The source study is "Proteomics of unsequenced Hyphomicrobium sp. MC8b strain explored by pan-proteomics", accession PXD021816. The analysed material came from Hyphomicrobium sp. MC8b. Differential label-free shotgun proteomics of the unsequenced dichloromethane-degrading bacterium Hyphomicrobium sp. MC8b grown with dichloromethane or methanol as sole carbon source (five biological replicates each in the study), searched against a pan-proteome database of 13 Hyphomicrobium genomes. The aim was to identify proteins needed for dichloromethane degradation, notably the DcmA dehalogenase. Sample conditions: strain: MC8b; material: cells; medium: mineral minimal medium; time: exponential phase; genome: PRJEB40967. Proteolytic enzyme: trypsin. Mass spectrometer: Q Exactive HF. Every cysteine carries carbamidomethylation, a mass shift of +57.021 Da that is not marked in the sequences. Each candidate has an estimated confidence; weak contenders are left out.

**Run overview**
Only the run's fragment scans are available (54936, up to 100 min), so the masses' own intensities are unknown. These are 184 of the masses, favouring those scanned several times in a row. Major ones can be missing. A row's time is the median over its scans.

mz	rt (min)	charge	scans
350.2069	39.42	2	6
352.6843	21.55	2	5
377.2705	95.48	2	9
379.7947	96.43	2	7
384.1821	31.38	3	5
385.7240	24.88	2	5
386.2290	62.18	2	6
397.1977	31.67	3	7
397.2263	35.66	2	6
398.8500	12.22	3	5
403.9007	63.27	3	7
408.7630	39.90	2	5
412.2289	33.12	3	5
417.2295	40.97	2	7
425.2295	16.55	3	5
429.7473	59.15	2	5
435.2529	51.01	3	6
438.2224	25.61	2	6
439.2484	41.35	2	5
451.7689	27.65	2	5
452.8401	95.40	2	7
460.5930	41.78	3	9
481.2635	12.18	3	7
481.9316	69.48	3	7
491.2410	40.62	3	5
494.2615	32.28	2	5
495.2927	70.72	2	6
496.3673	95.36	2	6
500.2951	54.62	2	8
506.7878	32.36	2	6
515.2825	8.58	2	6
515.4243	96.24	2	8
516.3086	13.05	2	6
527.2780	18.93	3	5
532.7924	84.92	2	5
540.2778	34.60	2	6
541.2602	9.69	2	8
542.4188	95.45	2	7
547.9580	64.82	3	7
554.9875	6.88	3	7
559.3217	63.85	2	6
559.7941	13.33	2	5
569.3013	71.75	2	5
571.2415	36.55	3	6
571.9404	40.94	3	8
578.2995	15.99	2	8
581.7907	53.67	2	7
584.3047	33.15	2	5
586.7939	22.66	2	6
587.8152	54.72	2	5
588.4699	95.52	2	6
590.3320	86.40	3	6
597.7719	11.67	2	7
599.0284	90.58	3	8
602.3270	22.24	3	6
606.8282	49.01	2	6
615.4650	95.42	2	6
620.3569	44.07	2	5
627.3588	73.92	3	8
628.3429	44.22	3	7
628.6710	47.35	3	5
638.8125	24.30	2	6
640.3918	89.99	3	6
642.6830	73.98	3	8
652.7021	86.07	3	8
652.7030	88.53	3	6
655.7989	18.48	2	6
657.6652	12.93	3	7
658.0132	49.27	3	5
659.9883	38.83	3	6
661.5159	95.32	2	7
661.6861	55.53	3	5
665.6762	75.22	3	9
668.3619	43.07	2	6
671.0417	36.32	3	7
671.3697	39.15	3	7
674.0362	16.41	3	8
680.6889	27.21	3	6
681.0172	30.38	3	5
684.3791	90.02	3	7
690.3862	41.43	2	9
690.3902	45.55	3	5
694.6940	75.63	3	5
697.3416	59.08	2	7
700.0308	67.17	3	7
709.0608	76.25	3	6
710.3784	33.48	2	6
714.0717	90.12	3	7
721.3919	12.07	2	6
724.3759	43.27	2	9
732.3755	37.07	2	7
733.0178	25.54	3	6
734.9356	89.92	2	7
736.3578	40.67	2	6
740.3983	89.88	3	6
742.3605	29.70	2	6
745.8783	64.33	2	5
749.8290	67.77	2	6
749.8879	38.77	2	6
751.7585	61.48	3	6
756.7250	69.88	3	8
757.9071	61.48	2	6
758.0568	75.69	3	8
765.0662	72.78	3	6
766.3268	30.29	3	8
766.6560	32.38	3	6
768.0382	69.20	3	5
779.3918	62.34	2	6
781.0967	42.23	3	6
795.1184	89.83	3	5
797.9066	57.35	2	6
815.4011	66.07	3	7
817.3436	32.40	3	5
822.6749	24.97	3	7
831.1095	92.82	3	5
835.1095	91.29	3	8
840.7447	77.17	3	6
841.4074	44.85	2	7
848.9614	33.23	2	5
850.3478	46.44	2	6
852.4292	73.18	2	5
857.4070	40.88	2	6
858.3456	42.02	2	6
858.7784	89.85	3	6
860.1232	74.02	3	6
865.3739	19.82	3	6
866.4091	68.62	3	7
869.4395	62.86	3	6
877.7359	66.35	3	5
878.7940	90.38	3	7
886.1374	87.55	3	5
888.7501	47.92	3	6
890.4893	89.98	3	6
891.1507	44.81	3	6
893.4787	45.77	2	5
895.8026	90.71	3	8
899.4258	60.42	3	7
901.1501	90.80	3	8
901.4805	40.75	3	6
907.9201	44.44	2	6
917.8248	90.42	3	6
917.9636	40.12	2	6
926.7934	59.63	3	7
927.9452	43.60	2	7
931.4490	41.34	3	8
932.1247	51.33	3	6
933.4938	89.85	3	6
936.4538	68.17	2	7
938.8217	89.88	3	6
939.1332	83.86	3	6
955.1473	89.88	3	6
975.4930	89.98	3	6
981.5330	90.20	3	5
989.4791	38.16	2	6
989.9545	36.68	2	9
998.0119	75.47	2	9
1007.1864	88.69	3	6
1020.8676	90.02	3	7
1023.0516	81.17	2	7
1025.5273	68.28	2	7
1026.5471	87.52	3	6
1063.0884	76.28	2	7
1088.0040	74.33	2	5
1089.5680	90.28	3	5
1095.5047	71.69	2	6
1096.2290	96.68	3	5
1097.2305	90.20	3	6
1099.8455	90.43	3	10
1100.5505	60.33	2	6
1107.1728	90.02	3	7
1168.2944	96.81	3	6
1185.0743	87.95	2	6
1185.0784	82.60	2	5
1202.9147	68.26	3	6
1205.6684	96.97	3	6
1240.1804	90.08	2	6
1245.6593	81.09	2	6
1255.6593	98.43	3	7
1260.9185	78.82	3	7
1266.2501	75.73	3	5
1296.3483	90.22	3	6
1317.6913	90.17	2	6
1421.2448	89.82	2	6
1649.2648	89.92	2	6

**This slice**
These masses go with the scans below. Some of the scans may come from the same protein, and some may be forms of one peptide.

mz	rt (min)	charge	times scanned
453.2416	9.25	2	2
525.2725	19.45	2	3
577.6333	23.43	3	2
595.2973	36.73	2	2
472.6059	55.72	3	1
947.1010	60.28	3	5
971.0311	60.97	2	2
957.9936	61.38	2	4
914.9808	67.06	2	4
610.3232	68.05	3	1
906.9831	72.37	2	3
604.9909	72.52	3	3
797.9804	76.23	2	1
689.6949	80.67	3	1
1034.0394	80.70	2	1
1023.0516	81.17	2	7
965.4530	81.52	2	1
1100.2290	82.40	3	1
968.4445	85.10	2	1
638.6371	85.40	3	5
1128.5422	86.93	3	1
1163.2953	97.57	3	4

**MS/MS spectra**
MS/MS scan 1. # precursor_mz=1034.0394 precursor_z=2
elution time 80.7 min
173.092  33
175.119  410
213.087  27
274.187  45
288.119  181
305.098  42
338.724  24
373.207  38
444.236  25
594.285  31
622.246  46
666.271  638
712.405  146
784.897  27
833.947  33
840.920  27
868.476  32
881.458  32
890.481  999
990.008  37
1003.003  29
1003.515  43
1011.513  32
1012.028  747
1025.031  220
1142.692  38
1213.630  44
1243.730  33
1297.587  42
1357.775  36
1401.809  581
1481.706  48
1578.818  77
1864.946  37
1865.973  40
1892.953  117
Peak annotations: 175.119 -> y1 +R, 274.187 -> y2 +V, 1142.692 -> y11, 1243.730 -> y12 +T, 1401.809 -> y14 +GT, 833.947 -> y17^2 +AGD(na), 890.481 -> y18^2 +L, 173.092 -> b2 +TA, 288.119 -> b3 +D, 666.271 -> b7, 1297.587 -> b14, 1481.706 -> b16 +LA, 1892.953 -> b20, 1578.818 -> y16-NH3, 1025.031 -> precursor-H2O^2, 373.207 -> internal TATV
Likeliest peptide: TADLAGDGTTTATVLAQAIVR plus a sodium ion in place of a proton (+21.982 Da), site not determined
Assignment confidence: 90%
Other contenders: none found

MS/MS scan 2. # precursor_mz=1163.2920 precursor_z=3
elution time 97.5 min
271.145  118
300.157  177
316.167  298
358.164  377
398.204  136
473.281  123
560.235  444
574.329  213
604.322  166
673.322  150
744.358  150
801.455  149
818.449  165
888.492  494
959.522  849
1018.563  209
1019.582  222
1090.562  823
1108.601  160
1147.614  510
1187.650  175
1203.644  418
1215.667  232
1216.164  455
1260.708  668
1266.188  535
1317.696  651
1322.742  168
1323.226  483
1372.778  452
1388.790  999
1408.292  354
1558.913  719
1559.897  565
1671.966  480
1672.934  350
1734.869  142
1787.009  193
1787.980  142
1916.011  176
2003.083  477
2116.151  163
Peak annotations: 1559.897 -> y14, 1672.934 -> y15 +L, 1787.980 -> y16 +D, 1108.601 -> y20^2, 1187.650 -> y22^2 +GT, 1216.164 -> y23^2 +G, 1323.226 -> y25^2 +LT, 1372.778 -> y26^2 +V, 1408.292 -> y27^2 +A, 316.167 -> b3 +AML, 560.235 -> b5 +ED, 673.322 -> b6 +I, 744.358 -> b7 +A, 300.157 -> internal DIA, 358.164 -> internal LED
Likeliest peptide: AMLEDIAVLTGGTVISEDLGIKLETVTLD(me)MLGR
Assignment confidence: 20%
Other contenders: AMLEDIAVLTGGTVISEDLGIKLE(me)TVTLDMLGR 10%; AMLEDIAVLTGGTVISEDLGIK(me)LETVTLDMLGR 5%
The fragments leave the site open.

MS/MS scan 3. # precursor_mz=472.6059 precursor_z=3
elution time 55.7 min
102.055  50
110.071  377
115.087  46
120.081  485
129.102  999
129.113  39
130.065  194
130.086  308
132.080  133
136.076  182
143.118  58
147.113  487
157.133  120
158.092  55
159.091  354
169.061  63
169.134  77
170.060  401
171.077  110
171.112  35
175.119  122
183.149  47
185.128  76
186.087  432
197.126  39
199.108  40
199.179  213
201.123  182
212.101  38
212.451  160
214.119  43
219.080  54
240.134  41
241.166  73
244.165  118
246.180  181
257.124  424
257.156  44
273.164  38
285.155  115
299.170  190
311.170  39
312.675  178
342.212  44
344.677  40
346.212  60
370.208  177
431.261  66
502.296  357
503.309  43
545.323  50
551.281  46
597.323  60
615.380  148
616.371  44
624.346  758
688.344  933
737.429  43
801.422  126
Peak annotations: 147.113 -> y1 +K, 246.180 -> y2 +V, 431.261 -> y4 +NA, 502.296 -> y5 +A, 615.380 -> y6 +L, 688.344 -> b6, 344.677 -> b6^2, 801.422 -> b7 +I, 129.102 -> y1-H2O, 130.086 -> y1-NH3, 197.126 -> b2-CH4SO, 624.346 -> b6-CH4SO, 737.429 -> b7-CH4SO, 257.124 -> internal ANA, 285.155 -> internal NAV, 299.170 -> internal LAN, 370.208 -> internal LANA, 129.113 -> immonium R
Likeliest peptide: M(ox)LRGVDILANAVK
Assignment confidence: 99%
Other contenders: none found

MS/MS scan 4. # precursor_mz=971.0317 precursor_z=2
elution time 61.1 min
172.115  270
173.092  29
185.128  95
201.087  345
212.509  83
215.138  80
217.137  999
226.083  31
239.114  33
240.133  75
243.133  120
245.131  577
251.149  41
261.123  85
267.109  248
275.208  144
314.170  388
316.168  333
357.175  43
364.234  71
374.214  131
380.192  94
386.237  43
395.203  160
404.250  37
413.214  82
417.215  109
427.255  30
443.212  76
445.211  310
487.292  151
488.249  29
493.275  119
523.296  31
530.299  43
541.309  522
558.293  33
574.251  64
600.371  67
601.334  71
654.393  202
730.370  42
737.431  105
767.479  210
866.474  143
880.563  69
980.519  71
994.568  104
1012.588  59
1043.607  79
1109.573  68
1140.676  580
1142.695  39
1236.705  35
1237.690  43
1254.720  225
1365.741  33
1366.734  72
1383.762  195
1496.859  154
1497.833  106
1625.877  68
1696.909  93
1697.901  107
Peak annotations: 275.208 -> y2 +KK, 404.250 -> y3 +E, 541.309 -> y4 +H, 654.393 -> y5 +I, 767.479 -> y6 +L, 880.563 -> y7 +I, 1140.676 -> y9 +PY, 1254.720 -> y10 +N, 1383.762 -> y11 +E, 1625.877 -> y13 +EL, 245.131 -> b2 +MI, 316.168 -> b3 +A, 445.211 -> b4 +E, 558.293 -> b5 +L, 386.237 -> y3-H2O, 523.296 -> y4-H2O, 1236.705 -> y10-H2O, 1237.690 -> y10-NH3, 1365.741 -> y11-H2O, 1366.734 -> y11-NH3, 217.137 -> a2, 417.215 -> a4, 530.299 -> a5, 173.092 -> internal AE-CO, 185.128 -> internal IA, 201.087 -> internal AE, 215.138 -> internal EL-CO, 239.114 -> internal HE-CO, 243.133 -> internal EL, 251.149 -> internal IH, 261.123 -> internal PY, 267.109 -> internal HE, 314.170 -> internal IAE, 357.175 -> internal LEN, 364.234 -> internal LIH, 380.192 -> internal IHE, 395.203 -> internal HEK, 427.255 -> internal IAEL, 443.212 -> internal AELE, 487.292 -> internal PYIL, 488.249 -> internal NPYI, 493.275 -> internal LIHE, 600.371 -> internal PYILI, 737.431 -> internal PYILIH
Likeliest peptide: MIAELENPYILIHEKK
Assignment confidence: 99%
Other contenders: none found

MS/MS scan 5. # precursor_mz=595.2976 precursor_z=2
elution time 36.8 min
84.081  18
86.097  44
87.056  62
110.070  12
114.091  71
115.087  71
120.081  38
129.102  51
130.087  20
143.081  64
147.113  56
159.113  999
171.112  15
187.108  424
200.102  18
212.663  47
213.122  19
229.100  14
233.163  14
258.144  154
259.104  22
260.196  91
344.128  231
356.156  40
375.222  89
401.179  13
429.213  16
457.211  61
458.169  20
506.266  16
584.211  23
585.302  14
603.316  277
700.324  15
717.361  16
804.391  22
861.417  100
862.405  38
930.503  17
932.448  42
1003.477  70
Peak annotations: 147.113 -> y1 +K, 260.196 -> y2 +L, 375.222 -> y3 +D, 506.266 -> y4 +M, 603.316 -> y5 +P, 717.361 -> y6 +N, 804.391 -> y7 +S, 861.417 -> y8 +G, 932.448 -> y9 +A, 1003.477 -> y10 +A, 187.108 -> b2 +SV, 258.144 -> b3 +A, 129.102 -> y1-H2O, 130.087 -> y1-NH3, 585.302 -> y5-H2O, 700.324 -> y6-NH3, 159.113 -> a2, 115.087 -> internal AA-CO, 143.081 -> internal AA, 171.112 -> internal VA, 200.102 -> internal AAG, 229.100 -> internal PM, 259.104 -> internal GSN, 344.128 -> internal PMD, 356.156 -> internal GSNP, 457.211 -> internal PMDL, 458.169 -> internal NPMD, 84.081 -> immonium K-NH3, 86.097 -> immonium L/I, 87.056 -> immonium N
Likeliest peptide: SVAAGSNPMDLK
Assignment confidence: 99%
Other contenders: none found

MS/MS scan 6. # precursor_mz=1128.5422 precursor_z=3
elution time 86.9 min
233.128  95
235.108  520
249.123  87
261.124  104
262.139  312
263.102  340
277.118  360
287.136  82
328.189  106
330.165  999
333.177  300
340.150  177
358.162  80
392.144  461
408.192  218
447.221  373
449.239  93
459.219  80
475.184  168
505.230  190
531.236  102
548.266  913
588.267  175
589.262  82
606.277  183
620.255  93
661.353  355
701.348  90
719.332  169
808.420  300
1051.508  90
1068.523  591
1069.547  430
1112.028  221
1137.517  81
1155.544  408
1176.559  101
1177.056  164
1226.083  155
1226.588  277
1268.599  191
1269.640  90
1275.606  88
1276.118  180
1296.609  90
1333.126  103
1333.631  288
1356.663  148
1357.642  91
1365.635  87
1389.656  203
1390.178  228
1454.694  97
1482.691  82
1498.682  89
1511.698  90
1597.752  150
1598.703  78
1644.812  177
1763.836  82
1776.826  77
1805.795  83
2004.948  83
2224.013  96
Peak annotations: 262.139 -> y2 +DK, 333.177 -> y3 +A, 447.221 -> y4 +N, 548.266 -> y5 +T, 661.353 -> y6 +I, 808.420 -> y7 +F, 1068.523 -> y9 +PY, 1644.812 -> y14, 1112.028 -> y19^2, 1176.559 -> y20^2 +E, 1226.083 -> y21^2 +V, 1275.606 -> y22^2 +V, 1333.126 -> y23^2 +D, 1389.656 -> y24^2 +L, 330.165 -> b3 +TLD, 606.277 -> b5 +FE, 531.236 -> y5-NH3, 1051.508 -> y9-NH3, 459.219 -> b4-H2O, 588.267 -> b5-H2O, 701.348 -> b6-H2O, 233.128 -> internal PY-CO, 235.108 -> internal DF-CO, 249.123 -> internal FE-CO, 261.124 -> internal PY, 263.102 -> internal DF, 277.118 -> internal FE, 287.136 -> internal TNA, 328.189 -> internal LDV, 340.150 -> internal ELD-H2O, 358.162 -> internal ELD, 392.144 -> internal DFE, 408.192 -> internal PYF, 505.230 -> internal LDFE, 1177.056 -> y20^2 iso1, 1226.588 -> y21^2 iso1, 1276.118 -> y22^2 iso1, 1333.631 -> y23^2 iso1
Likeliest peptide: TLDFELDVVEGMQFDRGYLSPYFITNADK
Assignment confidence: 99%
Other contenders: none found

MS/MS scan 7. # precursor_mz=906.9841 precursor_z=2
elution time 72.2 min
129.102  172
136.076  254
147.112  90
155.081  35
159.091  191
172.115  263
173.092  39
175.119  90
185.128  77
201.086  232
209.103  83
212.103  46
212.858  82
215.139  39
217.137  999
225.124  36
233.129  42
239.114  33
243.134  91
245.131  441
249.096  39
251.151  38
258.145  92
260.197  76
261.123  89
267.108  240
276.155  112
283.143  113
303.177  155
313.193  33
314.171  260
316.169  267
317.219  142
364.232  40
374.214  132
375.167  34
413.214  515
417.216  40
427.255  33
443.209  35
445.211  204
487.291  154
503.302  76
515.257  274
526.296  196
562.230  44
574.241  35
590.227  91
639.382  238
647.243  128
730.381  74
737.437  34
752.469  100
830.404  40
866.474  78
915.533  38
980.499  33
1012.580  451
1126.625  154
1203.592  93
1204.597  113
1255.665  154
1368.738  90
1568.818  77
Compared with scan 4, the neutral mass is about 128.10 Da lighter. Shared peaks include that scan's b2, b3 and b4. Shifted by that mass: scan 4's y2 to 147.112 (y1 here), y3 to 276.155 (y2 here), y4 to 413.214 (y3 here), y5 to 526.296 (y4 here), y6 to 639.382 (y5 here).
Peak annotations: 147.112 -> y1 +K, 276.155 -> y2 +E, 413.214 -> y3 +H, 526.296 -> y4 +I, 639.382 -> y5 +L, 752.469 -> y6 +I, 915.533 -> y7 +Y, 1012.580 -> y8 +P, 1126.625 -> y9 +N, 1255.665 -> y10 +E, 1368.738 -> y11 +L, 1568.818 -> y13 +AE, 245.131 -> b2 +MI, 316.169 -> b3 +A, 445.211 -> b4 +E, 129.102 -> y1-H2O, 258.145 -> y2-H2O, 217.137 -> a2, 417.216 -> a4, 173.092 -> internal AE-CO, 185.128 -> internal IA, 201.086 -> internal AE, 212.103 -> internal NP, 215.139 -> internal EL-CO, 225.124 -> internal EL-H2O, 233.129 -> internal PY-CO, 239.114 -> internal HE-CO, 243.134 -> internal EL, 249.096 -> internal HE-H2O, 251.151 -> internal IH, 261.123 -> internal PY, 267.108 -> internal HE, 314.171 -> internal IAE, 364.232 -> internal LIH, 375.167 -> internal NPY, 427.255 -> internal IAEL, 487.291 -> internal PYIL, 737.437 -> internal PYILIH, 136.076 -> immonium Y
Likeliest peptide: MIAELENPYILIHEK
Assignment confidence: 99%
Other contenders: none found

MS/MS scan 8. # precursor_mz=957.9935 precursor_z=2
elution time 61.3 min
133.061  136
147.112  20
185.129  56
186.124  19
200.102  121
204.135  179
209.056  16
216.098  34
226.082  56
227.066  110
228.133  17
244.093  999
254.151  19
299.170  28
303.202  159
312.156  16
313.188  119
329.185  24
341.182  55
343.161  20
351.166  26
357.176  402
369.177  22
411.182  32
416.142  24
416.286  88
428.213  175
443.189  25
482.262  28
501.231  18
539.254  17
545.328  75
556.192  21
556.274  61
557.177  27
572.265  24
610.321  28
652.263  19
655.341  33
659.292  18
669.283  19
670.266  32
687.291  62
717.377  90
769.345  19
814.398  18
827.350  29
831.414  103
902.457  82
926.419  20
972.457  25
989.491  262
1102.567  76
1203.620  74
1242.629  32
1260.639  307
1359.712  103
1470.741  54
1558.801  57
Peak annotations: 147.112 -> y1 +K, 204.135 -> y2 +G, 303.202 -> y3 +V, 545.328 -> y5 +E(me)V, 717.377 -> y7 +GD, 831.414 -> y8 +N, 902.457 -> y9 +A, 989.491 -> y10 +S, 1102.567 -> y11 +I, 1203.620 -> y12 +T, 1260.639 -> y13 +G, 1359.712 -> y14 +V, 1558.801 -> y16 +AQ, 244.093 -> b2 +DQ, 357.176 -> b3 +I, 428.213 -> b4 +A, 556.274 -> b5 +Q, 655.341 -> b6 +V, 186.124 -> y2-H2O, 814.398 -> y8-NH3, 972.457 -> y10-NH3, 1242.629 -> y13-H2O, 1470.741 -> y15-NH3, 226.082 -> b2-H2O, 227.066 -> b2-NH3, 411.182 -> b4-NH3, 216.098 -> a2, 329.185 -> a3, 185.129 -> internal IA, 200.102 -> internal AQ, 228.133 -> internal QV, 299.170 -> internal AQV, 313.188 -> internal QIA
Likeliest peptide: DQIAQVGTISANGDE(me)VVGK
Assignment confidence: 50%
Other contenders: none found

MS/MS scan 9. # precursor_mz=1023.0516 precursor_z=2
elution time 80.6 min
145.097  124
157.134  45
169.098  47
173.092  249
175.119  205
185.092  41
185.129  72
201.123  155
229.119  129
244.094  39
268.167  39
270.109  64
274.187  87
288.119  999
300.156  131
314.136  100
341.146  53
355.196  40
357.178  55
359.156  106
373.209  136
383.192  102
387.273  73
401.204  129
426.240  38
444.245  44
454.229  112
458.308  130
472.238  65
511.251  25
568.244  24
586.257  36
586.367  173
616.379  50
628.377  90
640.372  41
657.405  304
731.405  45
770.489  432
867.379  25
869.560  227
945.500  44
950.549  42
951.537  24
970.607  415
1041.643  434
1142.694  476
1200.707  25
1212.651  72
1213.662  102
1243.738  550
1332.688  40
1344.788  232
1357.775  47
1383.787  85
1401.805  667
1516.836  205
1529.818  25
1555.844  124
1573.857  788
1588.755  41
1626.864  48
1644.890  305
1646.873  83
Relative to scan 1, the neutral mass is about 21.98 Da lighter. Recurring here: that scan's b2, b3, y1, y2, y11, y12 and y14.
Peak annotations: 175.119 -> y1 +R, 274.187 -> y2 +V, 387.273 -> y3 +I, 458.308 -> y4 +A, 586.367 -> y5 +Q, 657.405 -> y6 +A, 770.489 -> y7 +L, 869.560 -> y8 +V, 970.607 -> y9 +T, 1041.643 -> y10 +A, 1142.694 -> y11 +T, 1243.738 -> y12 +T, 1344.788 -> y13 +T, 1401.805 -> y14 +G, 1516.836 -> y15 +D, 1573.857 -> y16 +G, 1644.890 -> y17 +A, 173.092 -> b2 +TA, 288.119 -> b3 +D, 401.204 -> b4 +L, 472.238 -> b5 +A, 640.372 -> y6-NH3, 1383.787 -> y14-H2O, 1555.844 -> y16-H2O, 270.109 -> b3-H2O, 383.192 -> b4-H2O, 454.229 -> b5-H2O, 511.251 -> b6-H2O, 145.097 -> a2, 373.209 -> a4, 444.245 -> a5, 157.134 -> internal LA-CO, 185.129 -> internal LA, 201.123 -> internal TV, 229.119 -> internal DL, 244.094 -> internal AGD, 300.156 -> internal ADL, 357.178 -> internal DLAG
Likeliest peptide: TADLAGDGTTTATVLAQAIVR
Assignment confidence: 99%
Other contenders: none found

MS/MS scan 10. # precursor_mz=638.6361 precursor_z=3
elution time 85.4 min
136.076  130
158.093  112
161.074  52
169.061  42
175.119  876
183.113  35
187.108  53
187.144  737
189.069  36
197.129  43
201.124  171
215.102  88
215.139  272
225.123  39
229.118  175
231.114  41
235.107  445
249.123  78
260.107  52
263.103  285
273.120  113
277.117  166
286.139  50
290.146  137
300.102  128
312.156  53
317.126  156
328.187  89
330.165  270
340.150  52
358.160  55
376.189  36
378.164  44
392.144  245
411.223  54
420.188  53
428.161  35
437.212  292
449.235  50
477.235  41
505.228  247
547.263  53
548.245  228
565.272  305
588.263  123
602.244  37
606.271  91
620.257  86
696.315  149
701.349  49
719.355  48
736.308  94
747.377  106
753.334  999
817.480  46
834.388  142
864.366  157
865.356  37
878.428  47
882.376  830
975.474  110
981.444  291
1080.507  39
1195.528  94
Peak annotations: 175.119 -> y1 +R, 290.146 -> y2 +D, 437.212 -> y3 +F, 565.272 -> y4 +Q, 696.315 -> y5 +M, 753.334 -> y6 +G, 882.376 -> y7 +E, 981.444 -> y8 +V, 1080.507 -> y9 +V, 1195.528 -> y10 +D, 215.139 -> b2 +TL, 330.165 -> b3 +D, 477.235 -> b4 +F, 606.271 -> b5 +E, 719.355 -> b6 +L, 834.388 -> b7 +D, 158.093 -> y1-NH3, 273.120 -> y2-NH3, 420.188 -> y3-NH3, 547.263 -> y4-H2O, 548.245 -> y4-NH3, 340.150 -> y5-NH3^2, 736.308 -> y6-NH3, 864.366 -> y7-H2O, 865.356 -> y7-NH3, 197.129 -> b2-H2O, 312.156 -> b3-H2O, 588.263 -> b5-H2O, 701.349 -> b6-H2O, 187.144 -> a2, 449.235 -> a4, 161.074 -> internal GM-CO, 187.108 -> internal DV-CO, 189.069 -> internal GM, 201.124 -> internal LD-CO, 215.102 -> internal DV, 229.118 -> internal LD, 235.107 -> internal DF-CO, 249.123 -> internal FE-CO, 260.107 -> internal MQ, 263.103 -> internal DF, 277.117 -> internal FE, 286.139 -> internal VEG, 317.126 -> internal GMQ, 328.187 -> internal LDV, 358.160 -> internal ELD, 376.189 -> internal LDF, 392.144 -> internal DFE, 505.228 -> internal LDFE
Likeliest peptide: TLDFELDVVEGMQFDR
Assignment confidence: 99%
Other contenders: none found

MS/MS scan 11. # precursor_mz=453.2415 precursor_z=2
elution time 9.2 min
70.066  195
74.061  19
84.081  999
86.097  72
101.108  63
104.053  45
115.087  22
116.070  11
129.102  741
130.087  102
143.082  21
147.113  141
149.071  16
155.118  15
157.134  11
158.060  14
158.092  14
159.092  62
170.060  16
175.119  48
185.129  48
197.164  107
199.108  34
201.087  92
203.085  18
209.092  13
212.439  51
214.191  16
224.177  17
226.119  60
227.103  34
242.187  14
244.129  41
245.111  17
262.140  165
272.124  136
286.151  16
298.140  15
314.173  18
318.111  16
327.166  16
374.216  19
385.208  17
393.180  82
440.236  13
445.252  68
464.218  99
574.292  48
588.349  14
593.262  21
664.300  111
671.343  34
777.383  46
Peak annotations: 147.113 -> y1 +K, 262.140 -> y2 +D, 393.180 -> y3 +M, 464.218 -> y4 +A, 593.262 -> y5 +E, 664.300 -> y6 +A, 777.383 -> y7 +I, 242.187 -> b2 +KI, 129.102 -> y1-H2O, 130.087 -> y1-NH3, 244.129 -> y2-H2O, 245.111 -> y2-NH3, 224.177 -> b2-H2O, 101.108 -> a1, 214.191 -> a2, 272.124 -> internal AEA, 314.173 -> internal IAE, 318.111 -> internal AMD, 385.208 -> internal IAEA, 84.081 -> immonium K-NH3, 86.097 -> immonium L/I, 104.053 -> immonium M
Likeliest peptide: KIAEAMDK
Assignment confidence: 99%
Other contenders: none found

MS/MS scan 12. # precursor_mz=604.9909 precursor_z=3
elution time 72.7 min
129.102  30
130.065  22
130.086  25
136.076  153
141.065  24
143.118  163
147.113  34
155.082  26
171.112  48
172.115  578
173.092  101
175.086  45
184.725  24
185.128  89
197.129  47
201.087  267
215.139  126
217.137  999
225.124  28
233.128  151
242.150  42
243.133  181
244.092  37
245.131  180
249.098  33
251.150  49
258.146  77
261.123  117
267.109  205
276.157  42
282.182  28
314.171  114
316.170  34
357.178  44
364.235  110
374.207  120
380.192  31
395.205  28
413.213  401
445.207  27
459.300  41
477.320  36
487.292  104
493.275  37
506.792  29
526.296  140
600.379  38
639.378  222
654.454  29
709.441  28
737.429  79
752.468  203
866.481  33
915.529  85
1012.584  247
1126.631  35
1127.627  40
Same neutral mass as scan 7, in a different charge state. Recurring here: scan 7's y2, y3, y4, y5, y6, y7, y8 and y9.
Peak annotations: 147.113 -> y1 +K, 276.157 -> y2 +E, 413.213 -> y3 +H, 526.296 -> y4 +I, 639.378 -> y5 +L, 752.468 -> y6 +I, 915.529 -> y7 +Y, 1012.584 -> y8 +P, 506.792 -> y8^2, 1126.631 -> y9 +N, 245.131 -> b2 +MI, 316.170 -> b3 +A, 445.207 -> b4 +E, 129.102 -> y1-H2O, 130.086 -> y1-NH3, 258.146 -> y2-H2O, 395.205 -> y3-H2O, 217.137 -> a2, 173.092 -> internal AE-CO, 185.128 -> internal IA, 201.087 -> internal AE, 215.139 -> internal EL-CO, 225.124 -> internal EL-H2O, 233.128 -> internal PY-CO, 243.133 -> internal EL, 244.092 -> internal EN, 249.098 -> internal HE-H2O, 251.150 -> internal IH, 261.123 -> internal PY, 267.109 -> internal HE, 314.171 -> internal IAE, 357.178 -> internal LEN, 364.235 -> internal LIH, 374.207 -> internal PYI, 380.192 -> internal IHE, 477.320 -> internal ILIH, 487.292 -> internal PYIL, 493.275 -> internal LIHE, 600.379 -> internal PYILI, 737.429 -> internal PYILIH, 136.076 -> immonium Y, 1127.627 -> y9 iso1
Likeliest peptide: MIAELENPYILIHEK
Assignment confidence: 99%
Other contenders: none found

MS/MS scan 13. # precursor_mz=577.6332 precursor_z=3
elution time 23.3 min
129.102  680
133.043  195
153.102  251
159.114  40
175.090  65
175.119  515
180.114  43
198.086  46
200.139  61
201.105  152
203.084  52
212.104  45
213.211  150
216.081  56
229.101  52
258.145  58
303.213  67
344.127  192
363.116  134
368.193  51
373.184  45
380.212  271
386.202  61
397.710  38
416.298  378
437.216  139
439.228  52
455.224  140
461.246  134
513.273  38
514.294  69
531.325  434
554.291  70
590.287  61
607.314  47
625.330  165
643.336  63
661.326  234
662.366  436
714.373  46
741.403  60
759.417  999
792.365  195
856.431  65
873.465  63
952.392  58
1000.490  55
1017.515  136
Peak annotations: 175.119 -> y1 +R, 303.213 -> y2 +K, 416.298 -> y3 +L, 531.325 -> y4 +D, 662.366 -> y5 +M, 759.417 -> y6 +P, 380.212 -> y6^2, 873.465 -> y7 +N, 1017.515 -> y9 +GS, 386.202 -> b4, 643.336 -> b7 +SVA, 714.373 -> b8 +A, 200.139 -> y3-NH3^2, 514.294 -> y4-NH3, 741.403 -> y6-H2O, 856.431 -> y7-NH3, 1000.490 -> y9-NH3, 368.193 -> b4-H2O, 455.224 -> b5-H2O, 554.291 -> b6-H2O, 625.330 -> b7-H2O, 201.105 -> internal PM-CO, 212.104 -> internal NP, 229.101 -> internal PM, 258.145 -> internal SVA, 344.127 -> internal PMD
Likeliest peptide: EGAKSVAAGSNPMDLKR
Assignment confidence: 99%
Other contenders: none found

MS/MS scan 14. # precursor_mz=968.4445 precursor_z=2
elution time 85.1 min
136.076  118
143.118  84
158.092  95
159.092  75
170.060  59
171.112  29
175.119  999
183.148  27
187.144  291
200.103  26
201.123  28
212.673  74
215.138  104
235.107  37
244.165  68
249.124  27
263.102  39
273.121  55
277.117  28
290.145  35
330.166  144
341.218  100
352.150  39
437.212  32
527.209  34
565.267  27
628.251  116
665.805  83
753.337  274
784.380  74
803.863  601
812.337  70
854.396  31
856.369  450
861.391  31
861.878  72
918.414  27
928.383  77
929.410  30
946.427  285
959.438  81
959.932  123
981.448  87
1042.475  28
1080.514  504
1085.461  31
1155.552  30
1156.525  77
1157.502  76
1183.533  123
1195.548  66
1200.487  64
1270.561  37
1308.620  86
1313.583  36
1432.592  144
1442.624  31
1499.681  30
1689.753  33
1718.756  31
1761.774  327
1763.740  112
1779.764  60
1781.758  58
Relative to scan 10, this peptide measures about 21.99 Da heavier. Shared peaks include that scan's y1, y2, y3, y4, y6, y8, y9 and y10. Moved by the same mass: scan 10's b5 to 628.251, b7 to 856.369.
Peak annotations: 175.119 -> y1 +R, 290.145 -> y2 +D, 437.212 -> y3 +F, 565.267 -> y4 +Q, 753.337 -> y6 +GM, 981.448 -> y8 +VE, 1080.514 -> y9 +V, 1195.548 -> y10 +D, 1308.620 -> y11 +L, 803.863 -> y13^2 +FE(na), 861.391 -> y14^2 +D, 215.138 -> b2 +TL, 330.166 -> b3 +D, 628.251 -> b5 +FE(na), 856.369 -> b7 +LD, 1183.533 -> b10 +VVE, 1499.681 -> b13 +GMQ, 1761.774 -> b15 +FD, 158.092 -> y1-NH3, 273.121 -> y2-NH3, 1442.624 -> y12-NH3, 187.144 -> a2, 1155.552 -> a10, 959.438 -> precursor-H2O^2, 959.932 -> precursor-NH3^2, 235.107 -> internal DF-CO, 263.102 -> internal DF, 527.209 -> internal LDFE(na)
Likeliest peptide: TLDFELDVVEGMQFDR and a sodium ion in place of a proton (+21.982 Da), position not fixed by the fragments
Assignment confidence: 90%
Other contenders: none found

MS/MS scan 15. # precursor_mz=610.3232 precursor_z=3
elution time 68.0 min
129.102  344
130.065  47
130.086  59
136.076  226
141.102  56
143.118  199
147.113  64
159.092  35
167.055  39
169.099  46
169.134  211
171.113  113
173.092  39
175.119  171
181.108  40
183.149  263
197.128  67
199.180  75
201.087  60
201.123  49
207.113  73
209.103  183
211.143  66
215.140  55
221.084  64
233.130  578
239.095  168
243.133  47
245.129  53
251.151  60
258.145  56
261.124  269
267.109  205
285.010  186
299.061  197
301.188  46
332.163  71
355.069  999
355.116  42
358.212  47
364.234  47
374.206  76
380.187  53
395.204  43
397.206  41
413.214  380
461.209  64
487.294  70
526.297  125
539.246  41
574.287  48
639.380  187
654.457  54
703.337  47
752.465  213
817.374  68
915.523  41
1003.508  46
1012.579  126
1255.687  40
Compared with scan 7, this peptide measures about 15.99 Da heavier. Shared peaks include that scan's y1, y3, y4, y5, y6, y7 and y8. Shifted by that mass: scan 7's b2 to 261.124, b3 to 332.163, b4 to 461.209.
Peak annotations: 147.113 -> y1 +K, 413.214 -> y3 +HE, 207.113 -> y3^2, 526.297 -> y4 +I, 639.380 -> y5 +L, 752.465 -> y6 +I, 915.523 -> y7 +Y, 1012.579 -> y8 +P, 261.124 -> b2 +M(ox)I, 332.163 -> b3 +A, 461.209 -> b4 +E, 574.287 -> b5 +L, 703.337 -> b6 +E, 817.374 -> b7 +N, 129.102 -> y1-H2O, 130.086 -> y1-NH3, 258.145 -> y2-H2O, 395.204 -> y3-H2O, 197.128 -> b2-CH4SO, 397.206 -> b4-CH4SO, 233.130 -> a2, 364.234 -> internal LIH, 374.206 -> internal PYI, 487.294 -> internal PYIL, 136.076 -> immonium Y
Likeliest peptide: M(ox)IAELENPYILIHEK
Assignment confidence: 99%
Other contenders: none found

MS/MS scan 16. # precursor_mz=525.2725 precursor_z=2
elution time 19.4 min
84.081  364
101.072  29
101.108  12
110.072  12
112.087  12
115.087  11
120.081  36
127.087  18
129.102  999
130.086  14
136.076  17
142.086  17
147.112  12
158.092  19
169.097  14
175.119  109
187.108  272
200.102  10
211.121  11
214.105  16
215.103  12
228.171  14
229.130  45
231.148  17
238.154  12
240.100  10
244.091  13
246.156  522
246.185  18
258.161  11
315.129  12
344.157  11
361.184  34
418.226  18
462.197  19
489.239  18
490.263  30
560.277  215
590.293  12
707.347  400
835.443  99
Peak annotations: 175.119 -> y1 +R, 246.156 -> y2 +A, 361.184 -> y3 +D, 489.239 -> y4 +Q, 560.277 -> y5 +A, 707.347 -> y6 +F, 835.443 -> y7 +K, 418.226 -> y7^2, 215.103 -> b2 +DV, 490.263 -> b4 +KF, 158.092 -> y1-NH3, 229.130 -> y2-NH3, 344.157 -> y3-NH3, 187.108 -> a2, 200.102 -> internal AQ, 228.171 -> internal VK, 244.091 -> internal QD, 315.129 -> internal AQD, 462.197 -> internal FAQD, 84.081 -> immonium K-NH3, 101.072 -> immonium Q, 101.108 -> immonium K, 112.087 -> immonium R-NH3, 120.081 -> immonium F
Likeliest peptide: DVKFAQDAR
Assignment confidence: 99%
Other contenders: none found

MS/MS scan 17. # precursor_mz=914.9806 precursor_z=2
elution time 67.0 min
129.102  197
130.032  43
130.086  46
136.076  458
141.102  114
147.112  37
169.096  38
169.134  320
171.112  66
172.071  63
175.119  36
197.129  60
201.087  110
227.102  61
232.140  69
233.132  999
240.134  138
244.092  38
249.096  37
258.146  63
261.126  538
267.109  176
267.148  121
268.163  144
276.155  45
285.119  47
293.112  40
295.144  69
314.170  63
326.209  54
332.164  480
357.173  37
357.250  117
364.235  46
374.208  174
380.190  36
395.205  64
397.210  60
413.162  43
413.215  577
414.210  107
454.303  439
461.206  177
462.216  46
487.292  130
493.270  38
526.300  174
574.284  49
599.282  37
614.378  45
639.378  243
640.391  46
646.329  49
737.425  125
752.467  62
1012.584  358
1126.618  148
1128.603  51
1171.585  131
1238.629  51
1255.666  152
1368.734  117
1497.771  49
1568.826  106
The same neutral mass as scan 15, at another charge. Shared peaks include scan 15's b4, b5, y1, y3, y4, y5, y6 and y8.
Peak annotations: 147.112 -> y1 +K, 276.155 -> y2 +E, 413.215 -> y3 +H, 526.300 -> y4 +I, 639.378 -> y5 +L, 752.467 -> y6 +I, 1012.584 -> y8 +PY, 1126.618 -> y9 +N, 1255.666 -> y10 +E, 1368.734 -> y11 +L, 1497.771 -> y12 +E, 1568.826 -> y13 +A, 261.126 -> b2 +M(ox)I, 332.164 -> b3 +A, 461.206 -> b4 +E, 574.284 -> b5 +L, 129.102 -> y1-H2O, 130.086 -> y1-NH3, 258.146 -> y2-H2O, 395.205 -> y3-H2O, 1238.629 -> y10-NH3, 197.129 -> b2-CH4SO, 268.163 -> b3-CH4SO, 397.210 -> b4-CH4SO, 233.132 -> a2, 201.087 -> internal AE, 244.092 -> internal EN, 249.096 -> internal HE-H2O, 267.109 -> internal HE, 314.170 -> internal IAE, 357.173 -> internal LEN, 364.235 -> internal LIH, 374.208 -> internal PYI, 380.190 -> internal IHE, 487.292 -> internal PYIL, 136.076 -> immonium Y
Likeliest peptide: M(ox)IAELENPYILIHEK
Assignment confidence: 99%
Other contenders: none found

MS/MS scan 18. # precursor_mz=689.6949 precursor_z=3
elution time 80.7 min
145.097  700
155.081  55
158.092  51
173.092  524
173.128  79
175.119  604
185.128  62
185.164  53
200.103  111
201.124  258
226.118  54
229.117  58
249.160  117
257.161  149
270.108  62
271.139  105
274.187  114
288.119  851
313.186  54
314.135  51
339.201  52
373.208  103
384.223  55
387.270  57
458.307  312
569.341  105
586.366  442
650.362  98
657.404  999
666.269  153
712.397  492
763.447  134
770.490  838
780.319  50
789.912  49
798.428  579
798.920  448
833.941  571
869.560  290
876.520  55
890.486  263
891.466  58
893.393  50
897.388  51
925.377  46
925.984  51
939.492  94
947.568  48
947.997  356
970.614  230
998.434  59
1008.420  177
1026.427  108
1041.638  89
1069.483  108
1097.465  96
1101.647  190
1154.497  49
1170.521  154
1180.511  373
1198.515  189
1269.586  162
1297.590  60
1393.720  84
The same neutral mass as scan 1, in a different charge state and at about the same time. Recurring here: scan 1's b2, b3, b7, b14, y1, y2, y17^2 and y18^2.
Peak annotations: 175.119 -> y1 +R, 274.187 -> y2 +V, 387.270 -> y3 +I, 458.307 -> y4 +A, 586.366 -> y5 +Q, 657.404 -> y6 +A, 770.490 -> y7 +L, 869.560 -> y8 +V, 970.614 -> y9 +T, 1041.638 -> y10 +A, 798.428 -> y16^2, 833.941 -> y17^2 +A, 890.486 -> y18^2 +L, 947.997 -> y19^2 +D, 173.092 -> b2 +TA, 288.119 -> b3 +D, 666.269 -> b7, 925.377 -> b10 +GTT, 1026.427 -> b11 +T, 1097.465 -> b12 +A, 1198.515 -> b13 +T, 1297.590 -> b14 +V, 158.092 -> y1-NH3, 257.161 -> y2-NH3, 569.341 -> y5-NH3, 789.912 -> y16-NH3^2, 939.492 -> y19-NH3^2, 155.081 -> b2-H2O, 270.108 -> b3-H2O, 1008.420 -> b11-H2O, 1180.511 -> b13-H2O, 145.097 -> a2, 897.388 -> a10, 998.434 -> a11, 1069.483 -> a12, 1170.521 -> a13, 1269.586 -> a14, 173.128 -> internal TV-CO, 185.128 -> internal LA, 200.103 -> internal AQ, 201.124 -> internal TV, 229.117 -> internal DL, 271.139 -> internal AQA, 313.186 -> internal LAQ, 373.208 -> internal TATV, 384.223 -> internal LAQA
Likeliest peptide: TADLAGDGTTTATVLAQAIVR + a sodium ion in place of a proton (+21.982 Da) (site open)
Assignment confidence: 90%
Other contenders: none found

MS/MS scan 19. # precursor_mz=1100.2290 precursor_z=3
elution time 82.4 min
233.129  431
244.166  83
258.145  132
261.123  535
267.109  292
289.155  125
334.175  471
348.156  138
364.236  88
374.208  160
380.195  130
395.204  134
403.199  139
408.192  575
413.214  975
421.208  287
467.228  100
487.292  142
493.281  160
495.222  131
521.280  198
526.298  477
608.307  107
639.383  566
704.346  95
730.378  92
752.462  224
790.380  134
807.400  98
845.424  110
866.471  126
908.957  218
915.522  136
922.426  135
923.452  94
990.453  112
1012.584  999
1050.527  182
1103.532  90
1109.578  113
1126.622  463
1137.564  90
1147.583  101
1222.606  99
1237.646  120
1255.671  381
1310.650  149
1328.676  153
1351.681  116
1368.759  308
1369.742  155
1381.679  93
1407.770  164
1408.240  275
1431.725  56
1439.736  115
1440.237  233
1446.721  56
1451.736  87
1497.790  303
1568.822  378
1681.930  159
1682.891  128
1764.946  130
Against scan 15, the neutral mass is about 1469.72 Da heavier. Recurring here: scan 15's y3, y4, y5, y6, y7 and y8.
Peak annotations: 413.214 -> y3 +HEK, 526.298 -> y4 +I, 639.383 -> y5 +L, 752.462 -> y6 +I, 915.522 -> y7 +Y, 1012.584 -> y8 +P, 1126.622 -> y9 +N, 1255.671 -> y10 +E, 1368.759 -> y11 +L, 1497.790 -> y12 +E, 1568.822 -> y13 +A, 1681.930 -> y14 +I, 1439.736 -> y24^2, 334.175 -> b3 +GYL, 421.208 -> b4 +S, 258.145 -> y2-H2O, 395.204 -> y3-H2O, 1237.646 -> y10-H2O, 1764.946 -> y15-CH4SO, 403.199 -> b4-H2O, 233.129 -> internal PY-CO, 261.123 -> internal PY, 267.109 -> internal HE, 348.156 -> internal SPY, 364.236 -> internal LIH, 374.208 -> internal PYI, 380.195 -> internal IHE, 408.192 -> internal PYF, 487.292 -> internal PYIL, 495.222 -> internal SPYF, 1440.237 -> y24^2 iso1
Likeliest peptide: GYLSPYFITNADKM(ox)IAELENPYILIHEK
Assignment confidence: 99%
Other contenders: none found

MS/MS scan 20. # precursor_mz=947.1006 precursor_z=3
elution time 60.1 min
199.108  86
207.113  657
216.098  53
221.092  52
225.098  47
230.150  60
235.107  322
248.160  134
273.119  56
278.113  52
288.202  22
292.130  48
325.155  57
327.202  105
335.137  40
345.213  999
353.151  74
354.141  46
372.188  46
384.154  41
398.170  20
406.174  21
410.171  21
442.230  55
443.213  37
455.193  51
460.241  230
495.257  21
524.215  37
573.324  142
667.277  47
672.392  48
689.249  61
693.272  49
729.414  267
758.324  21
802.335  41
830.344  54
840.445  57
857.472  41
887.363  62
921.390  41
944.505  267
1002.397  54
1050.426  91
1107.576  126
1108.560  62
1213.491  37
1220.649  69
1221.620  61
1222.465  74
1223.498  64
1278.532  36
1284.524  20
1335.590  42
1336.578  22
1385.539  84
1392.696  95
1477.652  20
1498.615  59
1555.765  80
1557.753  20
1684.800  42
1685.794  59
Peak annotations: nothing assigned
Likeliest peptide: not identified

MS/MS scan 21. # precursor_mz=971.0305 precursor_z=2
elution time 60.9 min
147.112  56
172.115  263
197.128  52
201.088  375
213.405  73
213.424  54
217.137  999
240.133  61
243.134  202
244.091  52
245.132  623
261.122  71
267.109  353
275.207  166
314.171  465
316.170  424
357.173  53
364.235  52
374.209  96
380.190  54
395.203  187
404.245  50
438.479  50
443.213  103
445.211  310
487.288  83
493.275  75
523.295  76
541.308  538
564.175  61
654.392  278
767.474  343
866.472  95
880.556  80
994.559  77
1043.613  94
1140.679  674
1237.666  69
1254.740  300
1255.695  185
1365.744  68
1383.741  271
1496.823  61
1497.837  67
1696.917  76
The same precursor as scan 4 and at about the same time. The peaks in common include that scan's y3, y4, y5, y6, y7, y9, y10 and y11.
Peak annotations: 147.112 -> y1 +K, 275.207 -> y2 +K, 404.245 -> y3 +E, 541.308 -> y4 +H, 654.392 -> y5 +I, 767.474 -> y6 +L, 880.556 -> y7 +I, 1043.613 -> y8 +Y, 1140.679 -> y9 +P, 1254.740 -> y10 +N, 1383.741 -> y11 +E, 1496.823 -> y12 +L, 1696.917 -> y14 +AE, 245.132 -> b2 +MI, 316.170 -> b3 +A, 445.211 -> b4 +E, 523.295 -> y4-H2O, 1365.744 -> y11-H2O, 217.137 -> a2, 201.088 -> internal AE, 243.134 -> internal EL, 244.091 -> internal EN, 261.122 -> internal PY, 267.109 -> internal HE, 314.171 -> internal IAE, 357.173 -> internal LEN, 364.235 -> internal LIH, 374.209 -> internal PYI, 380.190 -> internal IHE, 395.203 -> internal HEK, 443.213 -> internal AELE, 487.288 -> internal PYIL, 493.275 -> internal LIHE, 1497.837 -> y12 iso1
Likeliest peptide: MIAELENPYILIHEKK
Assignment confidence: 99%
Other contenders: none found

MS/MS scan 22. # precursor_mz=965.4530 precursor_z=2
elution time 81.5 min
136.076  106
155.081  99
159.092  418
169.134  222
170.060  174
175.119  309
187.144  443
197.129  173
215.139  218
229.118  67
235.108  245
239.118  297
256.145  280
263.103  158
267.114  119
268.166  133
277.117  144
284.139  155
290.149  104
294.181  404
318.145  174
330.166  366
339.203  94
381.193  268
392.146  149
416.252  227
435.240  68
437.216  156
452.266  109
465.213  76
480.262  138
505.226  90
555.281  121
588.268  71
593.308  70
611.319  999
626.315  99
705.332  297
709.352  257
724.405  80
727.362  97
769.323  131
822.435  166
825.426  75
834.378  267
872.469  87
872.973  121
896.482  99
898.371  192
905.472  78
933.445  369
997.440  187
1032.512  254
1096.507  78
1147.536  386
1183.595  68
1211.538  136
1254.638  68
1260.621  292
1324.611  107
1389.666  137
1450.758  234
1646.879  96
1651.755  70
Compared with scan 10, this peptide measures about 16.00 Da heavier. The peaks in common include scan 10's b2, b3, b7, y1, y2 and y3. Moved by the same mass: that scan's y6 to 769.323, y7 to 898.371, y8 to 997.440, y9 to 1096.507, y10 to 1211.538.
Peak annotations: 175.119 -> y1 +R, 290.149 -> y2 +D, 437.216 -> y3 +F, 769.323 -> y6 +GM(ox)Q, 898.371 -> y7 +E, 997.440 -> y8 +V, 1096.507 -> y9 +V, 1211.538 -> y10 +D, 1324.611 -> y11 +L, 215.139 -> b2 +TL, 330.166 -> b3 +D, 834.378 -> b7, 933.445 -> b8 +V, 1032.512 -> b9 +V, 705.332 -> y6-CH4SO, 1147.536 -> y10-CH4SO, 1260.621 -> y11-CH4SO, 1389.666 -> y12-CH4SO, 1651.755 -> y14-CH4SO, 197.129 -> b2-H2O, 588.268 -> b5-H2O, 187.144 -> a2, 392.146 -> internal DFE, 505.226 -> internal LDFE
Likeliest peptide: TLDFELDVVEGM(ox)QFDR
Assignment confidence: 99%
Other contenders: none found

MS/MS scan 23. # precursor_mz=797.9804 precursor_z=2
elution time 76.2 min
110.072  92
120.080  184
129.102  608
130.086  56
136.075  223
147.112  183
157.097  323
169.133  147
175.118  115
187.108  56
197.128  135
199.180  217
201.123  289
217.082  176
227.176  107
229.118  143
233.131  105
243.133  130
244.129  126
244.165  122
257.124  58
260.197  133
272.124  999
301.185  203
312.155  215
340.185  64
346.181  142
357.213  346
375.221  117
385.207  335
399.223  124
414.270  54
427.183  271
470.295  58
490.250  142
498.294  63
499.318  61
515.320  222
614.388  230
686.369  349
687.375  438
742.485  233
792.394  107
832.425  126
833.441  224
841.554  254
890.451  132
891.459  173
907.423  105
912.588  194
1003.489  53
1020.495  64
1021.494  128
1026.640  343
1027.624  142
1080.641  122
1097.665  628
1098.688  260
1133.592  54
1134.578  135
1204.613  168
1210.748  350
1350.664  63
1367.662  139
Peak annotations: 147.112 -> y1 +K, 244.165 -> y2 +P, 301.185 -> y3 +G, 414.270 -> y4 +L, 515.320 -> y5 +T, 614.388 -> y6 +V, 742.485 -> y7 +K, 841.554 -> y8 +V, 912.588 -> y9 +A, 1026.640 -> y10 +N, 1097.665 -> y11 +A, 1210.748 -> y12 +L, 157.097 -> b2 +GV, 272.124 -> b3 +D, 385.207 -> b4 +I, 498.294 -> b5 +L, 1080.641 -> b11, 130.086 -> y1-NH3, 129.102 -> a2, 244.129 -> a3, 357.213 -> a4, 470.295 -> a5, 199.180 -> internal IL-CO, 201.123 -> internal VT, 227.176 -> internal IL, 229.118 -> internal DI, 257.124 -> internal ANA
Likeliest peptide: GVDILANAVKVTLGPK
Assignment confidence: 99%
Other contenders: none found

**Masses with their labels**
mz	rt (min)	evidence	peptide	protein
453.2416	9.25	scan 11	KIAEAMDK	groEL
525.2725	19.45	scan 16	DVKFAQDAR	a variant or close relative of groEL
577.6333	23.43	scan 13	EGAKSVAAGSNPMDLKR	a variant or close relative of groEL
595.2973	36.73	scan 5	SVAAGSNPMDLK	a variant or close relative of groEL
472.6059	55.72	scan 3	M(ox)LRGVDILANAVK	groEL
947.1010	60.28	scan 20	unknown	-
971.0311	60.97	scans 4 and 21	MIAELENPYILIHEKK	groEL
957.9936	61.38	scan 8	DQIAQVGTISANGDE(me)VVGK (uncertain)	groEL, if the peptide is right
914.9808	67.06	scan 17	M(ox)IAELENPYILIHEK	groEL
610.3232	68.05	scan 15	M(ox)IAELENPYILIHEK	groEL
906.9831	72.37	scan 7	MIAELENPYILIHEK	groEL
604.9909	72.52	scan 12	MIAELENPYILIHEK	groEL
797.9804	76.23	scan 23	GVDILANAVKVTLGPK	groEL
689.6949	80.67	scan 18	TADLAGDGTTTATVLAQAIVR with a sodium ion in place of a proton (+21.982 Da) (unlocalised)	groEL
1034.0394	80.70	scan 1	TADLAGDGTTTATVLAQAIVR plus a sodium ion in place of a proton (+21.982 Da), site not determined	groEL
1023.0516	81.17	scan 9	TADLAGDGTTTATVLAQAIVR	groEL
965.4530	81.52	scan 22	TLDFELDVVEGM(ox)QFDR	groEL
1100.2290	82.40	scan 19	GYLSPYFITNADKM(ox)IAELENPYILIHEK	groEL
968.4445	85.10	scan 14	TLDFELDVVEGMQFDR plus a sodium ion in place of a proton (+21.982 Da), site not determined	groEL
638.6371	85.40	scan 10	TLDFELDVVEGMQFDR	groEL
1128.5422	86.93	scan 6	TLDFELDVVEGMQFDRGYLSPYFITNADK	groEL
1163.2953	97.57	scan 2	AMLEDIAVLTGGTVISEDLGIKLETVTLD(me)MLGR (only a guess)	a variant or close relative of groEL, if the peptide is right

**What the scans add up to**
- Scans 1, 3, 4, 5, 6, 7, 9, 10, 11, 12, 13, 14, 15, 16, 17, 18, 19, 21, 22 and 23: 12 peptides of Chaperonin GroEL (groEL, A0A1I7MYD5, Hyphomicrobium facile) or of its close relatives. Scans 2 and 8 may belong here too.